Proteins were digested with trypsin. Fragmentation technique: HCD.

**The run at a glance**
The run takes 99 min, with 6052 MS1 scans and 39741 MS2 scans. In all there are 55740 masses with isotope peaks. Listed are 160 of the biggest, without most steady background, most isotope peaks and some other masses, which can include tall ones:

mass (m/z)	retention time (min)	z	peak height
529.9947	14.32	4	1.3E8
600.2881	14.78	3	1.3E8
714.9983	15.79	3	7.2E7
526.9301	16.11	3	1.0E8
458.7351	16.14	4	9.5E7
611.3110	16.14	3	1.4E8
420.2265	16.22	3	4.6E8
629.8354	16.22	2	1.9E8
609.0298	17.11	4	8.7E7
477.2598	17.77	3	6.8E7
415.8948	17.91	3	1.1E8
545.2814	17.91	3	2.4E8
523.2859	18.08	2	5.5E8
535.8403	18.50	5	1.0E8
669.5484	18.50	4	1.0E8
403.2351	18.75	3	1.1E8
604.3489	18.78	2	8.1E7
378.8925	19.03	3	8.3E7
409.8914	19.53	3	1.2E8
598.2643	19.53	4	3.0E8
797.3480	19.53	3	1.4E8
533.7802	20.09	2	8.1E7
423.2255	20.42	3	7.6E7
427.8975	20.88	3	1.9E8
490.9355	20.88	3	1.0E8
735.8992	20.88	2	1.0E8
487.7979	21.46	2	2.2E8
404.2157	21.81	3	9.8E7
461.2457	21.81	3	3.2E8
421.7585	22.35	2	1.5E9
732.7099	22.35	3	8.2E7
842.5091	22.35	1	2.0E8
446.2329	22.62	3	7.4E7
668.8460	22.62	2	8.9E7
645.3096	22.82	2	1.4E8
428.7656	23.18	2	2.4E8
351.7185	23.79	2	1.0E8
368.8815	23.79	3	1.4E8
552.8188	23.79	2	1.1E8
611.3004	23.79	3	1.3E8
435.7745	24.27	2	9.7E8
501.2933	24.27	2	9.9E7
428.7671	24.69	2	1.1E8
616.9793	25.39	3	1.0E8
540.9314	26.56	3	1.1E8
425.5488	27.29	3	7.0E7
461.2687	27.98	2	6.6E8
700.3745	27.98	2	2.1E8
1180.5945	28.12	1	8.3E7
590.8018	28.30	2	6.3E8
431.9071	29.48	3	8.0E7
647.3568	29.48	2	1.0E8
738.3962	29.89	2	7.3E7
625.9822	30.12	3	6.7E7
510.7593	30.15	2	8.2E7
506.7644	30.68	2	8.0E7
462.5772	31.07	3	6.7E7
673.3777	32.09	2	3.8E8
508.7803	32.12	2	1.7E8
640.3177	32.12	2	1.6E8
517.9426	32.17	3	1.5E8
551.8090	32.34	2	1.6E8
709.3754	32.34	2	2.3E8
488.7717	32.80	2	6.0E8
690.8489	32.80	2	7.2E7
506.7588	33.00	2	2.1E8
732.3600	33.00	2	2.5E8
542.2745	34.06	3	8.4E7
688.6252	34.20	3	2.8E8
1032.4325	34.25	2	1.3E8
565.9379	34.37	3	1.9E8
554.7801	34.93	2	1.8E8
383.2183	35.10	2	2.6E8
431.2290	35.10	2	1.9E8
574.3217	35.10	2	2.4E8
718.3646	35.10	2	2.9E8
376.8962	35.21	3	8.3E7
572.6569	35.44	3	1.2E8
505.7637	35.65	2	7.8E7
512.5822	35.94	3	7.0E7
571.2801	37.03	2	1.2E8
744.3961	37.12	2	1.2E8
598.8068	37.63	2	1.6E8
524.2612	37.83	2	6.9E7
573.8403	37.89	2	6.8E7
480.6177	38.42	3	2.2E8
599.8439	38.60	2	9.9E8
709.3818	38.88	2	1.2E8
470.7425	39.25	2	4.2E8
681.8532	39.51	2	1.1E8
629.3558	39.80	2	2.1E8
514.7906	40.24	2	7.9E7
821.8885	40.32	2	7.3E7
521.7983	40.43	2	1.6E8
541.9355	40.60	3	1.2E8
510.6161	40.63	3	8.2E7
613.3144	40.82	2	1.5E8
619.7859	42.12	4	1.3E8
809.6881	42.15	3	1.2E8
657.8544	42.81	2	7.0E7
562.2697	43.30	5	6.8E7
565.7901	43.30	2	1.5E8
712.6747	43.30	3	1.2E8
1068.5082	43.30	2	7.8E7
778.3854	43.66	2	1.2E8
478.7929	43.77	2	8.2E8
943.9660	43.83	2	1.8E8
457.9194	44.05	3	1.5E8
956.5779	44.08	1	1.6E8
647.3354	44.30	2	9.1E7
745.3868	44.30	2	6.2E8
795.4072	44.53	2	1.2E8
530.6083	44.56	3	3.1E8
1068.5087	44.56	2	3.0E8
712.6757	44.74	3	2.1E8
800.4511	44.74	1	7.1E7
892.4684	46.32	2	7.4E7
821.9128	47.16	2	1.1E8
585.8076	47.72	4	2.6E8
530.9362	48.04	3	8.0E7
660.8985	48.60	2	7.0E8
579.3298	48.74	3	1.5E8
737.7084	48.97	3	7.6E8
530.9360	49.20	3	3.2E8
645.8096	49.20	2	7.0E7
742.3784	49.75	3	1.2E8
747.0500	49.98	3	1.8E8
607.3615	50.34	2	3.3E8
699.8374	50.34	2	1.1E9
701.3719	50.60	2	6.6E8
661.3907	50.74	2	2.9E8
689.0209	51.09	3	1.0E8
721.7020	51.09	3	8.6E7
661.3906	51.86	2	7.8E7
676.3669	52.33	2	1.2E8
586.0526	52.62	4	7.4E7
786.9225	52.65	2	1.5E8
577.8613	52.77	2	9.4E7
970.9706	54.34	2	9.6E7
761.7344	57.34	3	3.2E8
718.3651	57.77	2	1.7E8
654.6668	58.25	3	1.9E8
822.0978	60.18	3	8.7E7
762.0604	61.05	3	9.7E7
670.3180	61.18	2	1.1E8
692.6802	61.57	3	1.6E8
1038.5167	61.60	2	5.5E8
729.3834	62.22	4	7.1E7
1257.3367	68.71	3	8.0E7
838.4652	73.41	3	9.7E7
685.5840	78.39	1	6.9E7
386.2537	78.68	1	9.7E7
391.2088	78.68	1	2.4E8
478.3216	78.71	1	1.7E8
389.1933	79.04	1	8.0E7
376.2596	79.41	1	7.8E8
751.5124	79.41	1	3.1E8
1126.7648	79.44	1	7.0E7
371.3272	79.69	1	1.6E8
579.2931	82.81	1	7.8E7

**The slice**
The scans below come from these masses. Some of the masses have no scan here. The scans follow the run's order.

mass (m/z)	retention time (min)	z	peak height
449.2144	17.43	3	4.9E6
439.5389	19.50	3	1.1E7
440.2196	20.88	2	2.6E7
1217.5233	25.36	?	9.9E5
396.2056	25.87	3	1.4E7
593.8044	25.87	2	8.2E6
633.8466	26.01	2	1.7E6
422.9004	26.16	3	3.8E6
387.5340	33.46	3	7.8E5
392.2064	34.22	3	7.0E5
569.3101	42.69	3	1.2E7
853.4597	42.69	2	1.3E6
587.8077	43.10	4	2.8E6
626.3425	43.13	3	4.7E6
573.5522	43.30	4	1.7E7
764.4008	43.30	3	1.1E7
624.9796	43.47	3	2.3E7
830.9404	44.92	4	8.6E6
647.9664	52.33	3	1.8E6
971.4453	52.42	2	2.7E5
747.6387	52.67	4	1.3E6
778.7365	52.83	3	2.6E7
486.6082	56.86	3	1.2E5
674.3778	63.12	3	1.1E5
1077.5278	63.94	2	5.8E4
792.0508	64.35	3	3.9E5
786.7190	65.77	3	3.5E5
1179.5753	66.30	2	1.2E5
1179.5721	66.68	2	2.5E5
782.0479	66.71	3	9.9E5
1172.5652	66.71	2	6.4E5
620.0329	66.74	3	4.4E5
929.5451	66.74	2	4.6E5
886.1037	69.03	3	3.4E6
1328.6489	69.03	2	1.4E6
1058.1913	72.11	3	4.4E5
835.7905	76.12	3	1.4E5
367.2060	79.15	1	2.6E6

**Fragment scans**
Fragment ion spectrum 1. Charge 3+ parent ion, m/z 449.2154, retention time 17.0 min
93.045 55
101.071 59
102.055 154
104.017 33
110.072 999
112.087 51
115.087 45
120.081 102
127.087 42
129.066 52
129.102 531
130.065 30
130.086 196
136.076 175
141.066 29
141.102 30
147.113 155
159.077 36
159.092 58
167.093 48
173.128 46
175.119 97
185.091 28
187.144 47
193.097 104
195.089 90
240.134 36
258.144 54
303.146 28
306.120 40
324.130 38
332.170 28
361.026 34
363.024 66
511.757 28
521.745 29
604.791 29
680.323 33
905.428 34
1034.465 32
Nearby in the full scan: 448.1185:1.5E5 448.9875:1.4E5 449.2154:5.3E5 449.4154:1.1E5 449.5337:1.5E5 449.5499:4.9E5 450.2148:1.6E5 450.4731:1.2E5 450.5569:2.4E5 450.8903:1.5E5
ID: HGEWRPSYE[+57.0215]K [40%]; something unlisted [60%]
Fragment ions: E immonium = 102.055, H immonium = 110.072, R-NH3 immonium = 112.087, y(1)-H2O = 129.102, y(1)-NH3 = 130.086, Y immonium = 136.076, y(1) = 147.113, W immonium = 159.092, y(2)^2+ = 167.093, int. PS = 185.091, b(2) = 195.089, b(3)-H2O = 306.120, b(3) = 324.130, y(7)^2+ = 511.757, y(9)^2+ = 604.791, y(5) = 680.323

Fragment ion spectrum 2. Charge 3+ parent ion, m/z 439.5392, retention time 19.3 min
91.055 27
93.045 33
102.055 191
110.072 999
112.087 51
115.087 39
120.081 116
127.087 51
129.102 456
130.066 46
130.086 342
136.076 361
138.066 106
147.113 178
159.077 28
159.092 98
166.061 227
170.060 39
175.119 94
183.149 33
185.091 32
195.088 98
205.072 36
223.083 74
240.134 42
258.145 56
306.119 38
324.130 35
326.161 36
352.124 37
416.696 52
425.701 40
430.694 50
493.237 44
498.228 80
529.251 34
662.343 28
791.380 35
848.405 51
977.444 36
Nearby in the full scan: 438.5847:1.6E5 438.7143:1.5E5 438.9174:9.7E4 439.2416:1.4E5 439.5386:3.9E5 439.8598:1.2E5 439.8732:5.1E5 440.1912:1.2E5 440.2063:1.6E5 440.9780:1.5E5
ID: [+27.9949]-HGEWRPSYEK [30%]; something unlisted [70%]
Fragment ions: E immonium = 102.055, H immonium = 110.072, R-NH3 immonium = 112.087, y(1)-H2O = 129.102, y(2)-NH3^2+ = 130.066, y(1)-NH3 = 130.086, Y immonium = 136.076, a(1) = 138.066, y(1) = 147.113, W immonium = 159.092, b(1) = 166.061, int. PS = 185.091, a(2) = 195.088, b(2)-H2O = 205.072, b(2) = 223.083, y(2)-H2O = 258.145, a(3) = 324.130, b(3) = 352.124, b(7)-H2O^2+ = 430.694, int. GEWR = 529.251

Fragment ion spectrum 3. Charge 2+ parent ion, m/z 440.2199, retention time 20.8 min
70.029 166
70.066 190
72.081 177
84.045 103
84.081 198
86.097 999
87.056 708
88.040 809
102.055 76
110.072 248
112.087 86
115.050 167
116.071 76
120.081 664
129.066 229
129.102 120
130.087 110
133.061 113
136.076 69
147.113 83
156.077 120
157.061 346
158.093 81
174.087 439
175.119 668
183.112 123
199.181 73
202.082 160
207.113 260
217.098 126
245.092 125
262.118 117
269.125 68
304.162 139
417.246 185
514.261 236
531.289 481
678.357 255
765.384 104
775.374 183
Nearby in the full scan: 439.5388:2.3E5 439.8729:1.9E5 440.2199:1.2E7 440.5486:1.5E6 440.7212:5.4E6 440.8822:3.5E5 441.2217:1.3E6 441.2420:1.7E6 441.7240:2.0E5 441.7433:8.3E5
ID: NSFNLER [50%]; NSFNIER [50%]
Fragment ions under the best match: E-H2O immonium = 84.045, L/I immonium = 86.097, a(1) = 87.056, E immonium = 102.055, R-NH3 immonium = 112.087, F immonium = 120.081, y(1)-NH3 = 158.093, a(2) = 174.087, y(1) = 175.119, b(2) = 202.082, int. FN = 262.118, y(2) = 304.162, y(3) = 417.246, y(4)-NH3 = 514.261, y(4) = 531.289, y(5) = 678.357, y(6) = 765.384

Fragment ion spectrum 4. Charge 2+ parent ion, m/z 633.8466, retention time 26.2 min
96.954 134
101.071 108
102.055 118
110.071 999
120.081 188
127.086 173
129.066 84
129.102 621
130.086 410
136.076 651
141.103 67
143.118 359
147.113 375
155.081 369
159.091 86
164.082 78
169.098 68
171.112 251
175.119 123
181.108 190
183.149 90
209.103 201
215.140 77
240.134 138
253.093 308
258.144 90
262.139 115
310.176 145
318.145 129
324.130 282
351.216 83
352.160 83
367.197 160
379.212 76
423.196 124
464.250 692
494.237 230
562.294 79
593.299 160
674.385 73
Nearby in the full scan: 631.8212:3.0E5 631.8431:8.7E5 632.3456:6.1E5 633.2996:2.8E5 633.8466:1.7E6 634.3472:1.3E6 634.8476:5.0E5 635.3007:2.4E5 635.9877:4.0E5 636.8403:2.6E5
ID: AVAHDVPIPGYK [99%]
Fragment ions: H immonium = 110.071, int. PG-CO = 127.086, y(1)-H2O = 129.102, y(1)-NH3 = 130.086, Y immonium = 136.076, a(2) = 143.118, y(1) = 147.113, int. PG = 155.081, b(2) = 171.112, int. AH-CO = 181.108, int. AH = 209.103, int. HD = 253.093, y(2) = 310.176, int. PGY = 318.145, int. AHD = 324.130, a(4) = 351.216, int. HDV = 352.160, y(3) = 367.197, b(4) = 379.212, int. VAHD = 423.196, y(4) = 464.250, b(5) = 494.237, b(6) = 593.299, y(6) = 674.385

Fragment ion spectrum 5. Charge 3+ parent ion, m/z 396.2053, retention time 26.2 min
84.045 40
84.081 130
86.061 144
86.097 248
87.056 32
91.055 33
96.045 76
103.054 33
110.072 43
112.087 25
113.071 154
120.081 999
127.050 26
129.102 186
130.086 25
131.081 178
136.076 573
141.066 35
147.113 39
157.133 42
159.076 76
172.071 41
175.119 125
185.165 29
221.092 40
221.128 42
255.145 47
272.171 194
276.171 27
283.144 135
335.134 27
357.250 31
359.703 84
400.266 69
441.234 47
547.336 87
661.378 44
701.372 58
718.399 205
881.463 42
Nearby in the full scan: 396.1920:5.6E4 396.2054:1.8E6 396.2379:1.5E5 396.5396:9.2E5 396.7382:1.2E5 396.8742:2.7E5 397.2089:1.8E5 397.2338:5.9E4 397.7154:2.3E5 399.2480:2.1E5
ID: GTFYGNFKPR [99%]
Fragment ions: K-NH3 immonium = 84.081, N immonium = 87.056, R-NH3 immonium = 112.087, F immonium = 120.081, a(2) = 131.081, Y immonium = 136.076, b(2)-H2O = 141.066, b(2) = 159.076, int. GN = 172.071, y(1) = 175.119, int. YG = 221.092, y(2)-NH3 = 255.145, y(2) = 272.171, int. FK = 276.171, int. YGN = 335.134, y(6)^2+ = 359.703, y(3) = 400.266, y(7)^2+ = 441.234, y(4) = 547.336, y(5) = 661.378, y(6)-NH3 = 701.372, y(6) = 718.399, y(7) = 881.463

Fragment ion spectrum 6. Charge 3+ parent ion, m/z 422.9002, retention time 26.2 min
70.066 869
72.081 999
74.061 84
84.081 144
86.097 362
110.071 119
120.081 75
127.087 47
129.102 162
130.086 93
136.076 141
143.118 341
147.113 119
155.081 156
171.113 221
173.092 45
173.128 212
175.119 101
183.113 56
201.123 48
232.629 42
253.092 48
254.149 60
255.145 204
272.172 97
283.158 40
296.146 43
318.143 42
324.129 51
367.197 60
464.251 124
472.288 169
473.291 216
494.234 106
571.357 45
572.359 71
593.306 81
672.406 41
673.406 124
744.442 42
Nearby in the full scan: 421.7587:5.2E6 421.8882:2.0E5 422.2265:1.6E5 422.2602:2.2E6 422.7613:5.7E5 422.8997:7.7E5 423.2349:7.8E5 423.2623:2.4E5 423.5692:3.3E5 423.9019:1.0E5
Same neutral mass as scan 4, at another charge and at about the same time. Recurring here: scan 4's b(2), b(5), b(6), y(1), y(3) and y(4).
ID: AVAHDVPIPGYK [99%]
Fragment ions: P immonium = 70.066, V immonium = 72.081, y(1)^2+ = 74.061, K-NH3 immonium = 84.081, L/I immonium = 86.097, H immonium = 110.071, int. PG-CO = 127.087, y(1)-H2O = 129.102, y(1)-NH3 = 130.086, Y immonium = 136.076, a(2) = 143.118, y(1) = 147.113, int. PG = 155.081, b(2) = 171.113, y(4)^2+ = 232.629, int. HD = 253.092, int. PGY = 318.143, int. AHD = 324.129, y(3) = 367.197, y(4) = 464.251, b(5) = 494.234, b(6) = 593.306

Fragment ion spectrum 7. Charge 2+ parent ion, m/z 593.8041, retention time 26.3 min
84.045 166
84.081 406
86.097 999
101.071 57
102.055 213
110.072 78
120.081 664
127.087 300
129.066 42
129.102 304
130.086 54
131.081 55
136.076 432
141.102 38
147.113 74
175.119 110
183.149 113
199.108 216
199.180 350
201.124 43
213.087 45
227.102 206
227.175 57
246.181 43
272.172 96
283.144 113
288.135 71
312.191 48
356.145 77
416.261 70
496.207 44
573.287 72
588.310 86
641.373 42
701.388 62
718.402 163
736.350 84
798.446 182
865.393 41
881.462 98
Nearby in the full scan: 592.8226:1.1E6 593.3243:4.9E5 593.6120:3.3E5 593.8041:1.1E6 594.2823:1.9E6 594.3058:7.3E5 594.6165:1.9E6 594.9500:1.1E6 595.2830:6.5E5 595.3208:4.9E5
The same neutral mass as scan 5, at another charge and at about the same time. Shared peaks include that scan's y(1), y(2), y(6) and y(7).
ID: GTFYGNFKPR [90%]
Fragment ions: K-NH3 immonium = 84.081, F immonium = 120.081, a(2) = 131.081, Y immonium = 136.076, y(1) = 175.119, y(2) = 272.172, b(3)-H2O = 288.135, y(6) = 718.402, y(7) = 881.462

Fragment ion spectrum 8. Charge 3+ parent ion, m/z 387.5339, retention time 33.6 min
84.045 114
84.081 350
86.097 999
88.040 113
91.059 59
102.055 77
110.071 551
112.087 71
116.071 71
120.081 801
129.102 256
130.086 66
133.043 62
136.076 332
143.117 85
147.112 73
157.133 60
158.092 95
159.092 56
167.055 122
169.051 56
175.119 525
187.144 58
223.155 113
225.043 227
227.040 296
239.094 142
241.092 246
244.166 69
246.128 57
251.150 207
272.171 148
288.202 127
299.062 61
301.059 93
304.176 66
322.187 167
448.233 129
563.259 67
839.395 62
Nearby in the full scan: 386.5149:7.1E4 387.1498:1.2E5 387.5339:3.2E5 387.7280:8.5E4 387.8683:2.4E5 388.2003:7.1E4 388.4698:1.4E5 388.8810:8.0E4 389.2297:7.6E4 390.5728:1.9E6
ID: ALHLYDC[+57.0215]LR [99%]
Fragment ions: L/I immonium = 86.097, D immonium = 88.040, H immonium = 110.071, R-NH3 immonium = 112.087, C(cam) immonium = 133.043, Y immonium = 136.076, a(2) = 157.133, y(1)-NH3 = 158.092, y(1) = 175.119, int. LH-CO = 223.155, int. LH = 251.150, y(2) = 288.202, b(3)-H2O = 304.176, b(3) = 322.187, y(3) = 448.233, y(4) = 563.259

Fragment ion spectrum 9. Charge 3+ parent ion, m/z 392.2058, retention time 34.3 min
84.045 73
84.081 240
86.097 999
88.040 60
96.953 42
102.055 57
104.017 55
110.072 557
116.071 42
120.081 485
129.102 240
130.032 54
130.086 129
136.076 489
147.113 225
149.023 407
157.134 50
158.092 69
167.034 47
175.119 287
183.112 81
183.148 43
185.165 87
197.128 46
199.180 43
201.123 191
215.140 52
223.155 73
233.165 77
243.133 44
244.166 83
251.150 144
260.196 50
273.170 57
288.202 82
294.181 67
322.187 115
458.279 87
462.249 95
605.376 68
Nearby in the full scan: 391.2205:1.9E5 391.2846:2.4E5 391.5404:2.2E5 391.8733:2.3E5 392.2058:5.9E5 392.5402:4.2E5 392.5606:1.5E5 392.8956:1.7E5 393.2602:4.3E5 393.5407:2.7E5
ID: ALHLYDC[+71.0371]LR [30%]; something unlisted [70%]
Fragment ions: L/I immonium = 86.097, D immonium = 88.040, H immonium = 110.072, Y immonium = 136.076, a(2) = 157.134, y(1)-NH3 = 158.092, y(1) = 175.119, int. LH-CO = 223.155, int. LH = 251.150, y(2) = 288.202, b(3) = 322.187, y(3) = 462.249

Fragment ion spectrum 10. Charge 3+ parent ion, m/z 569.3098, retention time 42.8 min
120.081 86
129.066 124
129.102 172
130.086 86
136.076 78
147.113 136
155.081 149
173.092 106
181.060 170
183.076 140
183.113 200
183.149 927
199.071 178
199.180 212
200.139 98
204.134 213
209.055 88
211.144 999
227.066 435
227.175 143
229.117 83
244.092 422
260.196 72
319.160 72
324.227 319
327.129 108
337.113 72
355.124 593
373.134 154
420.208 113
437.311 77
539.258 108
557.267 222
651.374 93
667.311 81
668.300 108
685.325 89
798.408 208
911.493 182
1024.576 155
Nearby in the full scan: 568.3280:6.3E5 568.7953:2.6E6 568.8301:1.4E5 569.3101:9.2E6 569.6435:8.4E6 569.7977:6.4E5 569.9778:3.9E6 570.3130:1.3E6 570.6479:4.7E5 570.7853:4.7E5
ID: EDQVPLIIIQHTDGK [99%]
Fragment ions: y(1)-H2O = 129.102, y(1)-NH3 = 130.086, y(1) = 147.113, y(2) = 204.134, b(2)-H2O = 227.066, y(3) = 319.160, int. PLI = 324.227, b(3)-H2O = 355.124, b(3) = 373.134, y(4) = 420.208, int. PLII = 437.311, y(5)-H2O = 539.258, y(5) = 557.267, y(6)-H2O = 667.311, y(6)-NH3 = 668.300, y(6) = 685.325, y(7) = 798.408, y(8) = 911.493, y(9) = 1024.576

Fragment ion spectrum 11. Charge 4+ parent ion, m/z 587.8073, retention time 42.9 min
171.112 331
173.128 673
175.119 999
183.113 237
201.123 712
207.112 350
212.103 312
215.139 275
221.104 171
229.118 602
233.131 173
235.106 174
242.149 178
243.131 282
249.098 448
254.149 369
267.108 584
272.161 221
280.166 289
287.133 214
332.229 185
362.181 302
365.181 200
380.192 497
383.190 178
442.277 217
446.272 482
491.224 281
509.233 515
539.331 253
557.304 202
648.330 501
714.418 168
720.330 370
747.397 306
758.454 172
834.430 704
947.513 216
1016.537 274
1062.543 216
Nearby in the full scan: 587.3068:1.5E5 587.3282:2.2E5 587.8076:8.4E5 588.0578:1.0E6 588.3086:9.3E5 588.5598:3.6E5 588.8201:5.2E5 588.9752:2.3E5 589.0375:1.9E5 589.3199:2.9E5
ID: EHLEPNLEGLTVEEAIQNK[+57.0215]K [35%]; something unlisted [65%]
Fragment ions: b(2)-H2O = 249.098, int. GLT-H2O = 254.149, b(2) = 267.108, int. GLT = 272.161, y(2) = 332.229, b(3)-H2O = 362.181, b(3) = 380.192, y(3) = 446.272, b(4)-H2O = 491.224, b(4) = 509.233, y(4)-NH3 = 557.304, b(6) = 720.330, y(6) = 758.454, y(8) = 1016.537

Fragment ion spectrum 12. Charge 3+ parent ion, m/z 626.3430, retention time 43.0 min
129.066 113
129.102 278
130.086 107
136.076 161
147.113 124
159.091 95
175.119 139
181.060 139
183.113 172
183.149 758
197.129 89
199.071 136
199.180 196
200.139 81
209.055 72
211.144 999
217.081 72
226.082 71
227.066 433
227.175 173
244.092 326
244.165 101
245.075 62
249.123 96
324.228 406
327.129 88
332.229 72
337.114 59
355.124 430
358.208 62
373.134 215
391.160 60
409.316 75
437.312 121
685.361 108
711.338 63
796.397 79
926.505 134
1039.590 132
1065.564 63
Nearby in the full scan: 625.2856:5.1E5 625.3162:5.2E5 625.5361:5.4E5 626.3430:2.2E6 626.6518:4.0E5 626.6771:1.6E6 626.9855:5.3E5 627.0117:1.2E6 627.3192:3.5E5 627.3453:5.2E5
ID: unidentified

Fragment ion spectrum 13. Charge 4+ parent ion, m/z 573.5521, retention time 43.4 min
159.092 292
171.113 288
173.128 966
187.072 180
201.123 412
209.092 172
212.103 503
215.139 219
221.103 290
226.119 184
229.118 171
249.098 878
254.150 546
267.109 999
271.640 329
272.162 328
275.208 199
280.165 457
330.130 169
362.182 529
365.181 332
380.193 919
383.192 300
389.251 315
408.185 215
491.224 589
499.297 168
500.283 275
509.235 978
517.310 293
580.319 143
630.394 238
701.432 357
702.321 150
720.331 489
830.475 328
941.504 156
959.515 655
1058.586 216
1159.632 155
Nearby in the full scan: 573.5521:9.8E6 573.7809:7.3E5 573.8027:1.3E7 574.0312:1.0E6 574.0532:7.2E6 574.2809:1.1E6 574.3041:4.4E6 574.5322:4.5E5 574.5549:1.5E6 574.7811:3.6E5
ID: EHLEPNLEGLTVEEAIQNKK [99%]
Fragment ions: int. GL = 171.113, int. TV-CO = 173.128, int. EG = 187.072, int. TV = 201.123, int. PN = 212.103, int. LT = 215.139, int. VE = 229.118, b(2)-H2O = 249.098, int. GLT-H2O = 254.150, b(2) = 267.109, int. GLT = 272.162, y(2) = 275.208, int. EEA = 330.130, b(3)-H2O = 362.182, b(3) = 380.193, y(3) = 389.251, b(4)-H2O = 491.224, y(4)-H2O = 499.297, y(4)-NH3 = 500.283, b(4) = 509.235, y(4) = 517.310, y(10)^2+ = 580.319, y(5) = 630.394, y(6) = 701.432, b(6)-H2O = 702.321, b(6) = 720.331, y(7) = 830.475, y(8)-H2O = 941.504, y(8) = 959.515, y(9) = 1058.586, y(10) = 1159.632

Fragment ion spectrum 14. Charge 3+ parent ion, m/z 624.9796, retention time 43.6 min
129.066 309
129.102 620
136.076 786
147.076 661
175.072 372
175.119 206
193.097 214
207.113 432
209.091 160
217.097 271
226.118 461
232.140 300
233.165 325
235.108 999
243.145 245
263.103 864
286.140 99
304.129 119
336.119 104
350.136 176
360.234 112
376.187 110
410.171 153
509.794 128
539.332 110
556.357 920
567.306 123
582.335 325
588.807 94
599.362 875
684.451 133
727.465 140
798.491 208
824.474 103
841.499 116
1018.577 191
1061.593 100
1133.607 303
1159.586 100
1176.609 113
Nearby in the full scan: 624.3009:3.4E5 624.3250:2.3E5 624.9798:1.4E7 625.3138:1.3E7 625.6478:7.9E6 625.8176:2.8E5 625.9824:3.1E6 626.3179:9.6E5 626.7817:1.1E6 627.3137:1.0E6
ID: no reliable match

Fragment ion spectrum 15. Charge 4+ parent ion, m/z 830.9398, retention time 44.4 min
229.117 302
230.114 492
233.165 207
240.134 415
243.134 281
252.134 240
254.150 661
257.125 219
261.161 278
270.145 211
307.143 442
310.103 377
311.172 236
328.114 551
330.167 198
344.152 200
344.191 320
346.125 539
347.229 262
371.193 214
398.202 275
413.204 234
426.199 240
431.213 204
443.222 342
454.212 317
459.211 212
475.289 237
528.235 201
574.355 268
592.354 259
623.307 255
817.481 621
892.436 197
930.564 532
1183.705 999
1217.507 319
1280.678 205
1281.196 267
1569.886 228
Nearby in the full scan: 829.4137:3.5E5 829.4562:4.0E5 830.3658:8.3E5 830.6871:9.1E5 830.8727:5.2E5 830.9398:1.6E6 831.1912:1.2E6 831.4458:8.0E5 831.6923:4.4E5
ID: TIETDLSPTATQQQHVEEKPGVIGSVVQTVK selected as M+1 [85%]; something unlisted [15%]
Fragment ions: int. PTA-H2O = 252.134, int. PGV = 254.150, int. PTA = 270.145, int. ETD-H2O = 328.114, int. TDL = 330.167, int. ETD = 346.125, y(3) = 347.229, int. PTAT = 371.193, int. DLSP = 413.204, int. IETD = 459.211, y(4) = 475.289, y(5) = 574.355, y(12)^2+ = 592.354, y(8) = 817.481, y(9) = 930.564, y(12) = 1183.705, y(24)^2+ = 1280.678, y(15) = 1569.886

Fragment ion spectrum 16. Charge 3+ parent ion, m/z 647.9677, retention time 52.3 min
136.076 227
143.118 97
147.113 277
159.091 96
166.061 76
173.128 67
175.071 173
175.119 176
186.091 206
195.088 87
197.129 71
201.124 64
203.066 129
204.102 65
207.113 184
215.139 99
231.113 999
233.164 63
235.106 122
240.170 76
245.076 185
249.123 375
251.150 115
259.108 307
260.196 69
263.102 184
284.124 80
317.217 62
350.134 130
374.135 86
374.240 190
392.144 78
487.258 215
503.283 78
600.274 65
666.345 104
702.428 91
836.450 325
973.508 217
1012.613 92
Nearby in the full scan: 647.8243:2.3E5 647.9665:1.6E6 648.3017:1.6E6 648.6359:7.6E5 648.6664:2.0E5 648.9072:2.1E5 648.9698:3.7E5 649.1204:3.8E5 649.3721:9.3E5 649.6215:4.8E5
ID: EFDSFDEVHGLYEGGIK [99%]
Fragment ions: Y immonium = 136.076, y(1) = 147.113, int. DS-CO = 175.071, int. HG = 195.088, int. DS = 203.066, int. SF-CO = 207.113, int. SF = 235.106, int. DE = 245.076, a(2) = 249.123, b(2)-H2O = 259.108, y(2) = 260.196, int. FD = 263.102, y(3) = 317.217, int. FDS = 350.134, b(3)-H2O = 374.135, y(4) = 374.240, b(3) = 392.144, y(9)^2+ = 487.258, y(5) = 503.283, y(6) = 666.345, y(8) = 836.450, y(9) = 973.508

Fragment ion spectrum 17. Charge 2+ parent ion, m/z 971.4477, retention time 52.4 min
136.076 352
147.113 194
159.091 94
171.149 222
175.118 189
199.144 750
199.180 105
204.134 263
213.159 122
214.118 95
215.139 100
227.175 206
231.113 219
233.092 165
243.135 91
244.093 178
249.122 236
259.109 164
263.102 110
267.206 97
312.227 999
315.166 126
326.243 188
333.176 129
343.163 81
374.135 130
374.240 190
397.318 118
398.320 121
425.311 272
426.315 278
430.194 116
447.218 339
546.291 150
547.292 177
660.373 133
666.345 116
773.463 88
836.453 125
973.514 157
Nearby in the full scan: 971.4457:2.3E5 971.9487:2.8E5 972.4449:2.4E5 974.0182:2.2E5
Same neutral mass as scan 16, at another charge and at about the same time. The peaks in common include that scan's y(1), y(4), y(6), y(8) and y(9).
ID: EFDSFDEVHGLYEGGIK [90%]
Fragment ions: Y immonium = 136.076, y(1) = 147.113, int. EGG = 244.093, a(2) = 249.122, b(2)-H2O = 259.109, b(3)-H2O = 374.135, y(4) = 374.240, y(6) = 666.345, y(8) = 836.453, y(9) = 973.514

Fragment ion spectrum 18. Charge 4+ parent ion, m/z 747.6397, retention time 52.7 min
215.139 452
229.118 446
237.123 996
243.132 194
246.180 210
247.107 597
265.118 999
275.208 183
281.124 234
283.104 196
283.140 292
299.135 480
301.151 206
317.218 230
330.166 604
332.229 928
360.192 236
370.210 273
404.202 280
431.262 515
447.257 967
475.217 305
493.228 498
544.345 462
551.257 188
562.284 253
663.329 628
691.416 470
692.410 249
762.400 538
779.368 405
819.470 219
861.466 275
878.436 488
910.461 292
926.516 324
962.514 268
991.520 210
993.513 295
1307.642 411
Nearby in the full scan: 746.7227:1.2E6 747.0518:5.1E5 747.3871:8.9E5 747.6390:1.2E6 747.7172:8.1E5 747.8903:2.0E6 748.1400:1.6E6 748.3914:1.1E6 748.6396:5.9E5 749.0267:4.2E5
ID: YTIDLPSNVNEIRPGQDITVVTDN[+0.9840]GKK [90%]
Fragment ions: int. TI = 215.139, int. ID = 229.118, a(2) = 237.123, int. EI = 243.132, b(2)-H2O = 247.107, b(2) = 265.118, y(2) = 275.208, int. PSN-H2O = 281.124, int. PGQ = 283.140, int. PSN = 299.135, int. SNV = 301.151, int. TID = 330.166, y(3) = 332.229, b(3)-H2O = 360.192, y(4) = 447.257, b(4)-H2O = 475.217, b(4) = 493.228, y(5) = 562.284, y(6) = 663.329, y(7) = 762.400, y(8) = 861.466, y(9) = 962.514

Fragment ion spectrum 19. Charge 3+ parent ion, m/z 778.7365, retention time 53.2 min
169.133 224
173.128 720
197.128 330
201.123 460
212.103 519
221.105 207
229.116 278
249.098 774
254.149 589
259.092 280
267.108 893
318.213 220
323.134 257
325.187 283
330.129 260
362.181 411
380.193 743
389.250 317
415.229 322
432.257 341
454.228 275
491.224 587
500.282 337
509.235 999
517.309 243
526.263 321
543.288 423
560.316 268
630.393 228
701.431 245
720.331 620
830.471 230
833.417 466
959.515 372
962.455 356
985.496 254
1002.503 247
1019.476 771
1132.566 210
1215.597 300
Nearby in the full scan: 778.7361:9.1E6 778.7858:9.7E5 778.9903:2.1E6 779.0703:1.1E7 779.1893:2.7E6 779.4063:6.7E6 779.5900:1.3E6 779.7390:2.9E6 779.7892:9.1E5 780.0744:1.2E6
ID: no confident match

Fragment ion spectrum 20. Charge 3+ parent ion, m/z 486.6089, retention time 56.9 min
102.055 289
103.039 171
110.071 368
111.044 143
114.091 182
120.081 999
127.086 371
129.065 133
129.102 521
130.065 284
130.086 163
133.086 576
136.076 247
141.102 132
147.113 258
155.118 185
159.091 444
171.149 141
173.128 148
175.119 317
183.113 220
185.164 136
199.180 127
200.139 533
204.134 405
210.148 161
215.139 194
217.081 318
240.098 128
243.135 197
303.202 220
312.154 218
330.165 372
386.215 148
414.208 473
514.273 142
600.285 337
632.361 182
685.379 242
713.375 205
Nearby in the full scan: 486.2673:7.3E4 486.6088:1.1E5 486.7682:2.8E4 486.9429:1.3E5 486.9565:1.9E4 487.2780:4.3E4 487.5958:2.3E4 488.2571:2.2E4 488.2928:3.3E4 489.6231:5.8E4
ID: RQEWLLSELVGK [99%]
Fragment ions: E immonium = 102.055, y(1)-H2O = 129.102, y(1)-NH3 = 130.086, y(1) = 147.113, W immonium = 159.091, y(2) = 204.134, y(3) = 303.202, int. LSE-H2O = 312.154, int. LSE = 330.165, a(3) = 386.215, b(3) = 414.208, b(4) = 600.285, y(6) = 632.361, a(5) = 685.379, b(5) = 713.375

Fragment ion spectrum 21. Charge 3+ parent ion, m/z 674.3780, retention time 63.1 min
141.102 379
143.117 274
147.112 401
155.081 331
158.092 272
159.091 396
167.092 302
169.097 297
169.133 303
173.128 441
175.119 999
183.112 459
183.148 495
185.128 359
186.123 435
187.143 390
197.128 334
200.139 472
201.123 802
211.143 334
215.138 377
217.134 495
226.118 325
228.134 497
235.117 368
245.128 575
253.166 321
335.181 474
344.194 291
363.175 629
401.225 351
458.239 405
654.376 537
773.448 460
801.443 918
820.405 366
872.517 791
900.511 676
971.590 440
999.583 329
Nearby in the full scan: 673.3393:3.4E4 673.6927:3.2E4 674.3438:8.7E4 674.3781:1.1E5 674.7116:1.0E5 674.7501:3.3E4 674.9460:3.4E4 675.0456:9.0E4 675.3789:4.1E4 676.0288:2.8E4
ID: LRPGVMFVVPAGHPFVNIA [60%]; something unlisted [40%]
Fragment ions: b(3)-H2O^2+ = 175.119, y(2)-H2O = 185.128, int. PAG = 226.118, b(2)-NH3 = 253.166, int. PFV = 344.194, int. PAGH = 363.175, b(7)^2+ = 401.225, int. PFVN = 458.239, b(6) = 654.376, a(7) = 773.448, b(7) = 801.443, a(8) = 872.517, b(8) = 900.511, a(9) = 971.590, b(9) = 999.583

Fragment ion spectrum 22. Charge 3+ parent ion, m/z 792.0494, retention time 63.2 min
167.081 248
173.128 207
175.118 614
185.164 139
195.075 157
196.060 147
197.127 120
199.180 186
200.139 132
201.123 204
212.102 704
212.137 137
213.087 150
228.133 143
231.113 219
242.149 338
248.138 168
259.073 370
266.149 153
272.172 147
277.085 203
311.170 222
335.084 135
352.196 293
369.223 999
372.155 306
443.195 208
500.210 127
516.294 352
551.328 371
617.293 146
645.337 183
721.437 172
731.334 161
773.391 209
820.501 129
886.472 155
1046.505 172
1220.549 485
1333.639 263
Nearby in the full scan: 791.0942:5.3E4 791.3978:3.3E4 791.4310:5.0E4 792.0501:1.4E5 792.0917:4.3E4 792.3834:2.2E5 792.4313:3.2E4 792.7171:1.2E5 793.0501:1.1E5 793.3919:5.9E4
ID: no peptide assigned

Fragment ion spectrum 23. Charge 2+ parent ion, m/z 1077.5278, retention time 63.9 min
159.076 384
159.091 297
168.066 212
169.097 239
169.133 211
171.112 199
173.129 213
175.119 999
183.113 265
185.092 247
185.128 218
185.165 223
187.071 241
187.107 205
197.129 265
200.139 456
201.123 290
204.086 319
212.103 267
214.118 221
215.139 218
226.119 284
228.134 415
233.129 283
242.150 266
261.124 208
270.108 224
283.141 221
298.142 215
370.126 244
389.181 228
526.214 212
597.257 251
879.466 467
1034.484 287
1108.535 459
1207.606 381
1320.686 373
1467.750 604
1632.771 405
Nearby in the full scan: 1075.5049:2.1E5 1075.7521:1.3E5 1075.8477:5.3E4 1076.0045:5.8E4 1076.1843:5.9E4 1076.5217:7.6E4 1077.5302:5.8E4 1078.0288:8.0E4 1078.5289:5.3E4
ID: SAEDANVFLVNDFQSTLQR [90%]
Fragment ions: b(2) = 159.076, y(1) = 175.119, b(3)-H2O = 270.108, y(7) = 879.466, y(9) = 1108.535, y(10) = 1207.606, y(11) = 1320.686, y(12) = 1467.750

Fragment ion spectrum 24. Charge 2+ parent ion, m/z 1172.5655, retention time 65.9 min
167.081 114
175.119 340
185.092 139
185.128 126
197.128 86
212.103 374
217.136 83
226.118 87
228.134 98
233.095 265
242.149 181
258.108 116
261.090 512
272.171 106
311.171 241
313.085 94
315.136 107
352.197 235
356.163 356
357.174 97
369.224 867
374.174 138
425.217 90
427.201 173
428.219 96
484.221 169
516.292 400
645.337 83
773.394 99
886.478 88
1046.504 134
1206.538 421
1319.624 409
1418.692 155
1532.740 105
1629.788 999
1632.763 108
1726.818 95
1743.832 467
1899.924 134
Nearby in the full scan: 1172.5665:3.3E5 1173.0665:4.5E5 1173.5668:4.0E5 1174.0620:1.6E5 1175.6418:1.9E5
ID: EMLAGVNPNVIC[+57.0215]C[+57.0215]LQEFPPR [99%]
Fragment ions: y(1) = 175.119, int. LA = 185.128, int. NP = 212.103, int. AGV = 228.134, a(2) = 233.095, int. LQ = 242.149, int. QE = 258.108, b(2) = 261.090, y(2) = 272.171, int. VNP = 311.171, y(3)-NH3 = 352.197, b(3)-H2O = 356.163, y(3) = 369.224, b(3) = 374.174, int. VNPN = 425.217, b(4)-H2O = 427.201, b(5)-H2O = 484.221, y(4) = 516.292, y(5) = 645.337, y(6) = 773.394, y(7) = 886.478, y(8) = 1046.504, y(9) = 1206.538, y(10) = 1319.624, y(11) = 1418.692, y(12) = 1532.740, y(13) = 1629.788, y(14)-NH3 = 1726.818, y(14) = 1743.832, y(16) = 1899.924

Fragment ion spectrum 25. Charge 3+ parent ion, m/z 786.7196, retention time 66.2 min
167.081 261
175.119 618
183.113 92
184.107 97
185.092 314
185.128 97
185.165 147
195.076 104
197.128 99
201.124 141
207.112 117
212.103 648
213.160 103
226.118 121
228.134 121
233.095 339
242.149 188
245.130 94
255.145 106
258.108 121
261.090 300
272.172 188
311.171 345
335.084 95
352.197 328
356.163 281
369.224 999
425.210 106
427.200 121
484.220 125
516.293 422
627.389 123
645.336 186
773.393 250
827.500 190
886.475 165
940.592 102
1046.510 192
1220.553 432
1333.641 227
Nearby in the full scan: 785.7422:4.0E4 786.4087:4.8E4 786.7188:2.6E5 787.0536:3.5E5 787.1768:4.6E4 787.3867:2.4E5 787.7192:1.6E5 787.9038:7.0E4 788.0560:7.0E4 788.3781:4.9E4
Compared with scan 24, this peptide measures about 14.02 Da heavier. Recurring here: scan 24's y(1), y(2), y(3), y(4), y(5), y(6), y(7) and y(8). Shifted by that mass: that scan's y(9) to 1220.553, y(10) to 1333.641.
ID: EMLAGVNPNVIC[+71.0371]C[+57.0215]LQEFPPR [90%]
Fragment ions: y(1) = 175.119, int. NP-CO = 184.107, int. LA = 185.128, int. VI-CO = 185.165, int. NP = 212.103, int. VI = 213.160, int. AGV = 228.134, a(2) = 233.095, int. LQ = 242.149, int. ML = 245.130, y(2)-NH3 = 255.145, int. QE = 258.108, b(2) = 261.090, y(2) = 272.172, int. VNP = 311.171, int. C[+71.0371]C[+57.0215] = 335.084, y(3)-NH3 = 352.197, b(3)-H2O = 356.163, y(3) = 369.224, b(4)-H2O = 427.200, b(5)-H2O = 484.220, y(4) = 516.293, y(5) = 645.336, y(6) = 773.393, y(7) = 886.475, y(8) = 1046.510, y(9) = 1220.553, y(10) = 1333.641

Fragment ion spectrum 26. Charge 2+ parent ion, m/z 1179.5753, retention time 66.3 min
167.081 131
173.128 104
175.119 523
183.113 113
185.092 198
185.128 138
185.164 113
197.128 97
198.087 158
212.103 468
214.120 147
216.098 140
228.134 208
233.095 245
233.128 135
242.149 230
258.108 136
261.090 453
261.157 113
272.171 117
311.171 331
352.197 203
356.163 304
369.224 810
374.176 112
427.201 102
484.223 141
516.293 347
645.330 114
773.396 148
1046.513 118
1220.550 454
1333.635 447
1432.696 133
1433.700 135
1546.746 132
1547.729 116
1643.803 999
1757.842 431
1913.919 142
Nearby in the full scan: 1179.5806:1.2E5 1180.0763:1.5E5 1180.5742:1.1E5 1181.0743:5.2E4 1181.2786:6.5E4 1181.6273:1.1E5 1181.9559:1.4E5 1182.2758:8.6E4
Same neutral mass as scan 25, in a different charge state and at about the same time. Recurring here: scan 25's y(2), y(3), y(4), y(5), y(6), y(8), y(9) and y(10).
ID: EMLAGVNPNVIC[+71.0371]C[+57.0215]LQEFPPR [90%]
Fragment ions: y(1) = 175.119, int. LA = 185.128, int. NP = 212.103, int. VN = 214.120, int. AGV = 228.134, a(2) = 233.095, int. LQ = 242.149, int. QE = 258.108, b(2) = 261.090, y(2) = 272.171, int. VNP = 311.171, y(3)-NH3 = 352.197, b(3)-H2O = 356.163, y(3) = 369.224, b(3) = 374.176, b(4)-H2O = 427.201, b(5)-H2O = 484.223, y(4) = 516.293, y(5) = 645.330, y(6) = 773.396, y(8) = 1046.513, y(9) = 1220.550, y(10) = 1333.635, y(11) = 1432.696, y(11) M+1 = 1433.700, y(12) = 1546.746, y(13) = 1643.803, y(14) = 1757.842, y(16) = 1913.919

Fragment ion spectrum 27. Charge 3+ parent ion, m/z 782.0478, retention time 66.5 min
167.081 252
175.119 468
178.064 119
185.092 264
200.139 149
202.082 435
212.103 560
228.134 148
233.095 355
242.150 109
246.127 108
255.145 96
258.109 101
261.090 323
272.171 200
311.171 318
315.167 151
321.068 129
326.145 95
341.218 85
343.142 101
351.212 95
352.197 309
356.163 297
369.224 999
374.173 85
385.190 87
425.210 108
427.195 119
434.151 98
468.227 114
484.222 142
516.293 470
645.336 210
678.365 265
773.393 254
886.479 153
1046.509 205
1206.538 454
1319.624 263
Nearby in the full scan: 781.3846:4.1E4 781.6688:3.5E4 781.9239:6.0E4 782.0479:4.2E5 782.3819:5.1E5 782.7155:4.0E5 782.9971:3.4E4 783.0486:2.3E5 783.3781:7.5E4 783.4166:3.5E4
The same neutral mass as scan 24, in a different charge state. The peaks in common include scan 24's y(3), y(4), y(5), y(6), y(7), y(8), y(9) and y(10).
ID: EMLAGVNPNVIC[+57.0215]C[+57.0215]LQEFPPR [99%]
Fragment ions: y(1) = 175.119, int. NP = 212.103, int. AGV = 228.134, a(2) = 233.095, int. LQ = 242.150, y(2)-NH3 = 255.145, int. QE = 258.109, b(2) = 261.090, y(2) = 272.171, int. VNP = 311.171, int. C[+57.0215]C[+57.0215] = 321.068, int. NPN = 326.145, int. LAGV = 341.218, y(3)-H2O = 351.212, y(3)-NH3 = 352.197, b(3)-H2O = 356.163, y(3) = 369.224, b(3) = 374.173, int. IC[+57.0215]C[+57.0215] = 434.151, b(5)-H2O = 484.222, y(4) = 516.293, y(5) = 645.336, y(6) = 773.393, y(7) = 886.479, y(8) = 1046.509, y(9) = 1206.538, y(10) = 1319.624

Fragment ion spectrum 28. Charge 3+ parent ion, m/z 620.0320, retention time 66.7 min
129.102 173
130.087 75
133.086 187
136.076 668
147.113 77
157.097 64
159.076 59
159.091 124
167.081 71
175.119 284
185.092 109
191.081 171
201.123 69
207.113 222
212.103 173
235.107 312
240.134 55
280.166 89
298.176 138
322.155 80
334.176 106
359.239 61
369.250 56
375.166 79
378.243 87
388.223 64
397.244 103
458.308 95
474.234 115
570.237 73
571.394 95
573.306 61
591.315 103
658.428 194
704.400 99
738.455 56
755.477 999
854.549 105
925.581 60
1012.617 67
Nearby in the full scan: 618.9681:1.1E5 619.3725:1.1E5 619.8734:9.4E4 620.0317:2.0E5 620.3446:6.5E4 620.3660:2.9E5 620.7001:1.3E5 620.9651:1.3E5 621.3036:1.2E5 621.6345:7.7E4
ID: YAVVSAIAASAVPSLVLAR [99%]
Fragment ions: Y immonium = 136.076, int. PS-CO = 157.097, int. SA = 159.076, int. PS-H2O = 167.081, y(1) = 175.119, int. PS = 185.092, int. SL = 201.123, a(2) = 207.113, b(2) = 235.107, int. PSL-H2O = 280.166, int. PSL = 298.176, b(3) = 334.176, y(3) = 359.239, y(7)^2+ = 378.243, int. VPSL = 397.244, y(4) = 458.308, y(5) = 571.394, b(6)-H2O = 573.306, b(6) = 591.315, y(6) = 658.428, b(7) = 704.400, y(7)-NH3 = 738.455, y(7) = 755.477, y(8) = 854.549, y(9) = 925.581, y(10) = 1012.617

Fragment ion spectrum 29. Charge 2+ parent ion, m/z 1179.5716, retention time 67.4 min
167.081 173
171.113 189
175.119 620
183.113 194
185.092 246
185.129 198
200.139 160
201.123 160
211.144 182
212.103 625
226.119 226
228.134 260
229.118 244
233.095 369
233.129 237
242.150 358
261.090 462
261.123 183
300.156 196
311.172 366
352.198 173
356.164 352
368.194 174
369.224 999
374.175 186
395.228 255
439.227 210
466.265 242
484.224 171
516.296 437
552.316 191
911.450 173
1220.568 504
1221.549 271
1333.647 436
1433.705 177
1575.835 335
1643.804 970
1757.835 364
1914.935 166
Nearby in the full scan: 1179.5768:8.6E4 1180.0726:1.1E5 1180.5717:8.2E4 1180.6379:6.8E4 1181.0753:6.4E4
ID: EMLAGVNPNVIC[+71.0371]C[+57.0215]LQEFPPR [35%]; something unlisted [65%]
Fragment ions: y(1) = 175.119, int. LA = 185.129, int. NP = 212.103, int. AGV = 228.134, a(2) = 233.095, int. LQ = 242.150, b(2) = 261.090, int. VNP = 311.172, y(3)-NH3 = 352.198, b(3)-H2O = 356.164, int. GVNP = 368.194, y(3) = 369.224, b(3) = 374.175, b(5)-H2O = 484.224, y(4) = 516.296, y(9) = 1220.568, y(10) = 1333.647, y(13) = 1643.804, y(14) = 1757.835

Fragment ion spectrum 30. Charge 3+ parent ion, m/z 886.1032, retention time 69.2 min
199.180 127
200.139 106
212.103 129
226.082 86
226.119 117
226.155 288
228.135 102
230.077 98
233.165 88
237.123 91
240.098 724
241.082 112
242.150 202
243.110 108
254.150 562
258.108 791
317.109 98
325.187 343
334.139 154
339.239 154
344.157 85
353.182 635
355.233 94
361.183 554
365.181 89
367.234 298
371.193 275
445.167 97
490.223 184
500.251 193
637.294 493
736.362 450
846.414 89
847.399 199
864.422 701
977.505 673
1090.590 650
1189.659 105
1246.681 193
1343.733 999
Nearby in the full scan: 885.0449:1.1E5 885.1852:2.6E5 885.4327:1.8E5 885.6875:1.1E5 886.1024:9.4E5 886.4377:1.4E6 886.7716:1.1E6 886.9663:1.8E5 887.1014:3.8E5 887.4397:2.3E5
ID: EQIFSTYSDNQPGVLIQVFEGER [99%]
Fragment ions: int. QV-CO = 200.139, int. QP = 226.119, int. QV = 228.135, int. DN = 230.077, b(2)-H2O = 240.098, b(2)-NH3 = 241.082, int. QI = 242.150, int. NQ = 243.110, int. PGV = 254.150, b(2) = 258.108, int. SDN = 317.109, int. FEG = 334.139, y(3)-NH3 = 344.157, b(3)-H2O = 353.182, int. LIQ = 355.233, y(3) = 361.183, int. PGVL = 367.234, b(3) = 371.193, int. SDNQ = 445.167, y(4) = 490.223, b(4)-H2O = 500.251, y(5) = 637.294, y(6) = 736.362, y(7)-H2O = 846.414, y(7)-NH3 = 847.399, y(7) = 864.422, y(8) = 977.505, y(9) = 1090.590, y(10) = 1189.659, y(11) = 1246.681, y(12) = 1343.733

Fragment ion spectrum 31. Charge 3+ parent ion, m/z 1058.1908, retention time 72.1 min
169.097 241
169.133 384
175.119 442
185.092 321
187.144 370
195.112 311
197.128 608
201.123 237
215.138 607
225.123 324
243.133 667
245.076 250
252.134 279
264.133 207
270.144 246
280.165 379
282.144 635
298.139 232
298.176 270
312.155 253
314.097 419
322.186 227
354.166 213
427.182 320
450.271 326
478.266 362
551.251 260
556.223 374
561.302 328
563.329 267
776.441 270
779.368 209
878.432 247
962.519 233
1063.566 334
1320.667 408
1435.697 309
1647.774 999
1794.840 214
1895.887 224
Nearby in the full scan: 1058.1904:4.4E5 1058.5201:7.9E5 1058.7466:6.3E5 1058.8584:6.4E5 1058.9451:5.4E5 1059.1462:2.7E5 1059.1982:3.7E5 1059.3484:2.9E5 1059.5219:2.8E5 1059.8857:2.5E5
ID: ELEDSIIPPSPVTFPDDQETWNVQLFR [90%]
Fragment ions: int. PV-CO = 169.133, y(1) = 175.119, int. PS = 185.092, int. PP = 195.112, int. PV = 197.128, int. SI = 201.123, a(2) = 215.138, b(2)-H2O = 225.123, b(2) = 243.133, int. ED = 245.076, int. PPS-H2O = 264.133, int. PVT-H2O = 280.165, int. PPS = 282.144, int. PVT = 298.176, y(2) = 322.186, b(3)-H2O = 354.166, int. PPSPV = 478.266, b(5)-H2O = 556.223, y(4) = 563.329, y(6) = 776.441, y(7) = 962.519, y(8) = 1063.566, y(10) = 1320.667, y(11) = 1435.697, y(13) = 1647.774, y(14) = 1794.840, y(15) = 1895.887

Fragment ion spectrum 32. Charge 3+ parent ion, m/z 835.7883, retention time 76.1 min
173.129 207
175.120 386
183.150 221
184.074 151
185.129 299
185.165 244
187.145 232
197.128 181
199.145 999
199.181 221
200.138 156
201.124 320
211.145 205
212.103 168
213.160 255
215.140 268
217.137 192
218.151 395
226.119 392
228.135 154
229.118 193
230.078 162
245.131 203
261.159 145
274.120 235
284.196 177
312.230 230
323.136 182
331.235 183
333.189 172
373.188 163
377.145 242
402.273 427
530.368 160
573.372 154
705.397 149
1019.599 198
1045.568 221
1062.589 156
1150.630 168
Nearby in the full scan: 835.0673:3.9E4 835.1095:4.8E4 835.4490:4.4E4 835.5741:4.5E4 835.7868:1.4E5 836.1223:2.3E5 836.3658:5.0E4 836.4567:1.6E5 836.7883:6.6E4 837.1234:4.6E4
ID: no peptide assigned

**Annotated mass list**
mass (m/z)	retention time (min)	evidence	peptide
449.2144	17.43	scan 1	HGEWRPSYE[+57.0215]K (only a guess)
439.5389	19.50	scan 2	[+27.9949]-HGEWRPSYEK (only a guess)
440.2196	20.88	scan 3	NSFNLER (I or L uncertain)
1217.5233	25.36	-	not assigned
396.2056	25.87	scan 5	GTFYGNFKPR
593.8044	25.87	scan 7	GTFYGNFKPR
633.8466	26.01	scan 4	AVAHDVPIPGYK
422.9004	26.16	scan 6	AVAHDVPIPGYK
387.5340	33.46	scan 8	ALHLYDC[+57.0215]LR
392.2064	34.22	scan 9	ALHLYDC[+71.0371]LR (only a guess)
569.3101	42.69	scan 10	EDQVPLIIIQHTDGK
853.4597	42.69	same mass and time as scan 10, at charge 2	EDQVPLIIIQHTDGK
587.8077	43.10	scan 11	EHLEPNLEGLTVEEAIQNK[+57.0215]K (only a guess)
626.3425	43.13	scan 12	not assigned
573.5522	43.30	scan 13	EHLEPNLEGLTVEEAIQNKK
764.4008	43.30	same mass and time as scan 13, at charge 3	EHLEPNLEGLTVEEAIQNKK
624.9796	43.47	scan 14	not assigned
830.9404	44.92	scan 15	TIETDLSPTATQQQHVEEKPGVIGSVVQTVK selected as M+1
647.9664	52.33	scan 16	EFDSFDEVHGLYEGGIK
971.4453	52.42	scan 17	EFDSFDEVHGLYEGGIK
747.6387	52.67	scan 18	YTIDLPSNVNEIRPGQDITVVTDN[+0.9840]GKK
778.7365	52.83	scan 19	not assigned
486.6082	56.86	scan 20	RQEWLLSELVGK
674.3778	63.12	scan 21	LRPGVMFVVPAGHPFVNIA (uncertain)
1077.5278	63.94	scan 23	SAEDANVFLVNDFQSTLQR
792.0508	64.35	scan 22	not assigned
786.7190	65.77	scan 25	EMLAGVNPNVIC[+71.0371]C[+57.0215]LQEFPPR
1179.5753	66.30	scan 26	EMLAGVNPNVIC[+71.0371]C[+57.0215]LQEFPPR
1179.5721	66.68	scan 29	EMLAGVNPNVIC[+71.0371]C[+57.0215]LQEFPPR (only a guess)
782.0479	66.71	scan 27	EMLAGVNPNVIC[+57.0215]C[+57.0215]LQEFPPR
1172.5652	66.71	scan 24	EMLAGVNPNVIC[+57.0215]C[+57.0215]LQEFPPR
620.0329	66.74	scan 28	YAVVSAIAASAVPSLVLAR
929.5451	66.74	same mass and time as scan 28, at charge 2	YAVVSAIAASAVPSLVLAR
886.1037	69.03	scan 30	EQIFSTYSDNQPGVLIQVFEGER
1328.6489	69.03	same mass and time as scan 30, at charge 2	EQIFSTYSDNQPGVLIQVFEGER
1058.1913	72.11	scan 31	ELEDSIIPPSPVTFPDDQETWNVQLFR
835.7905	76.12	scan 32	not assigned
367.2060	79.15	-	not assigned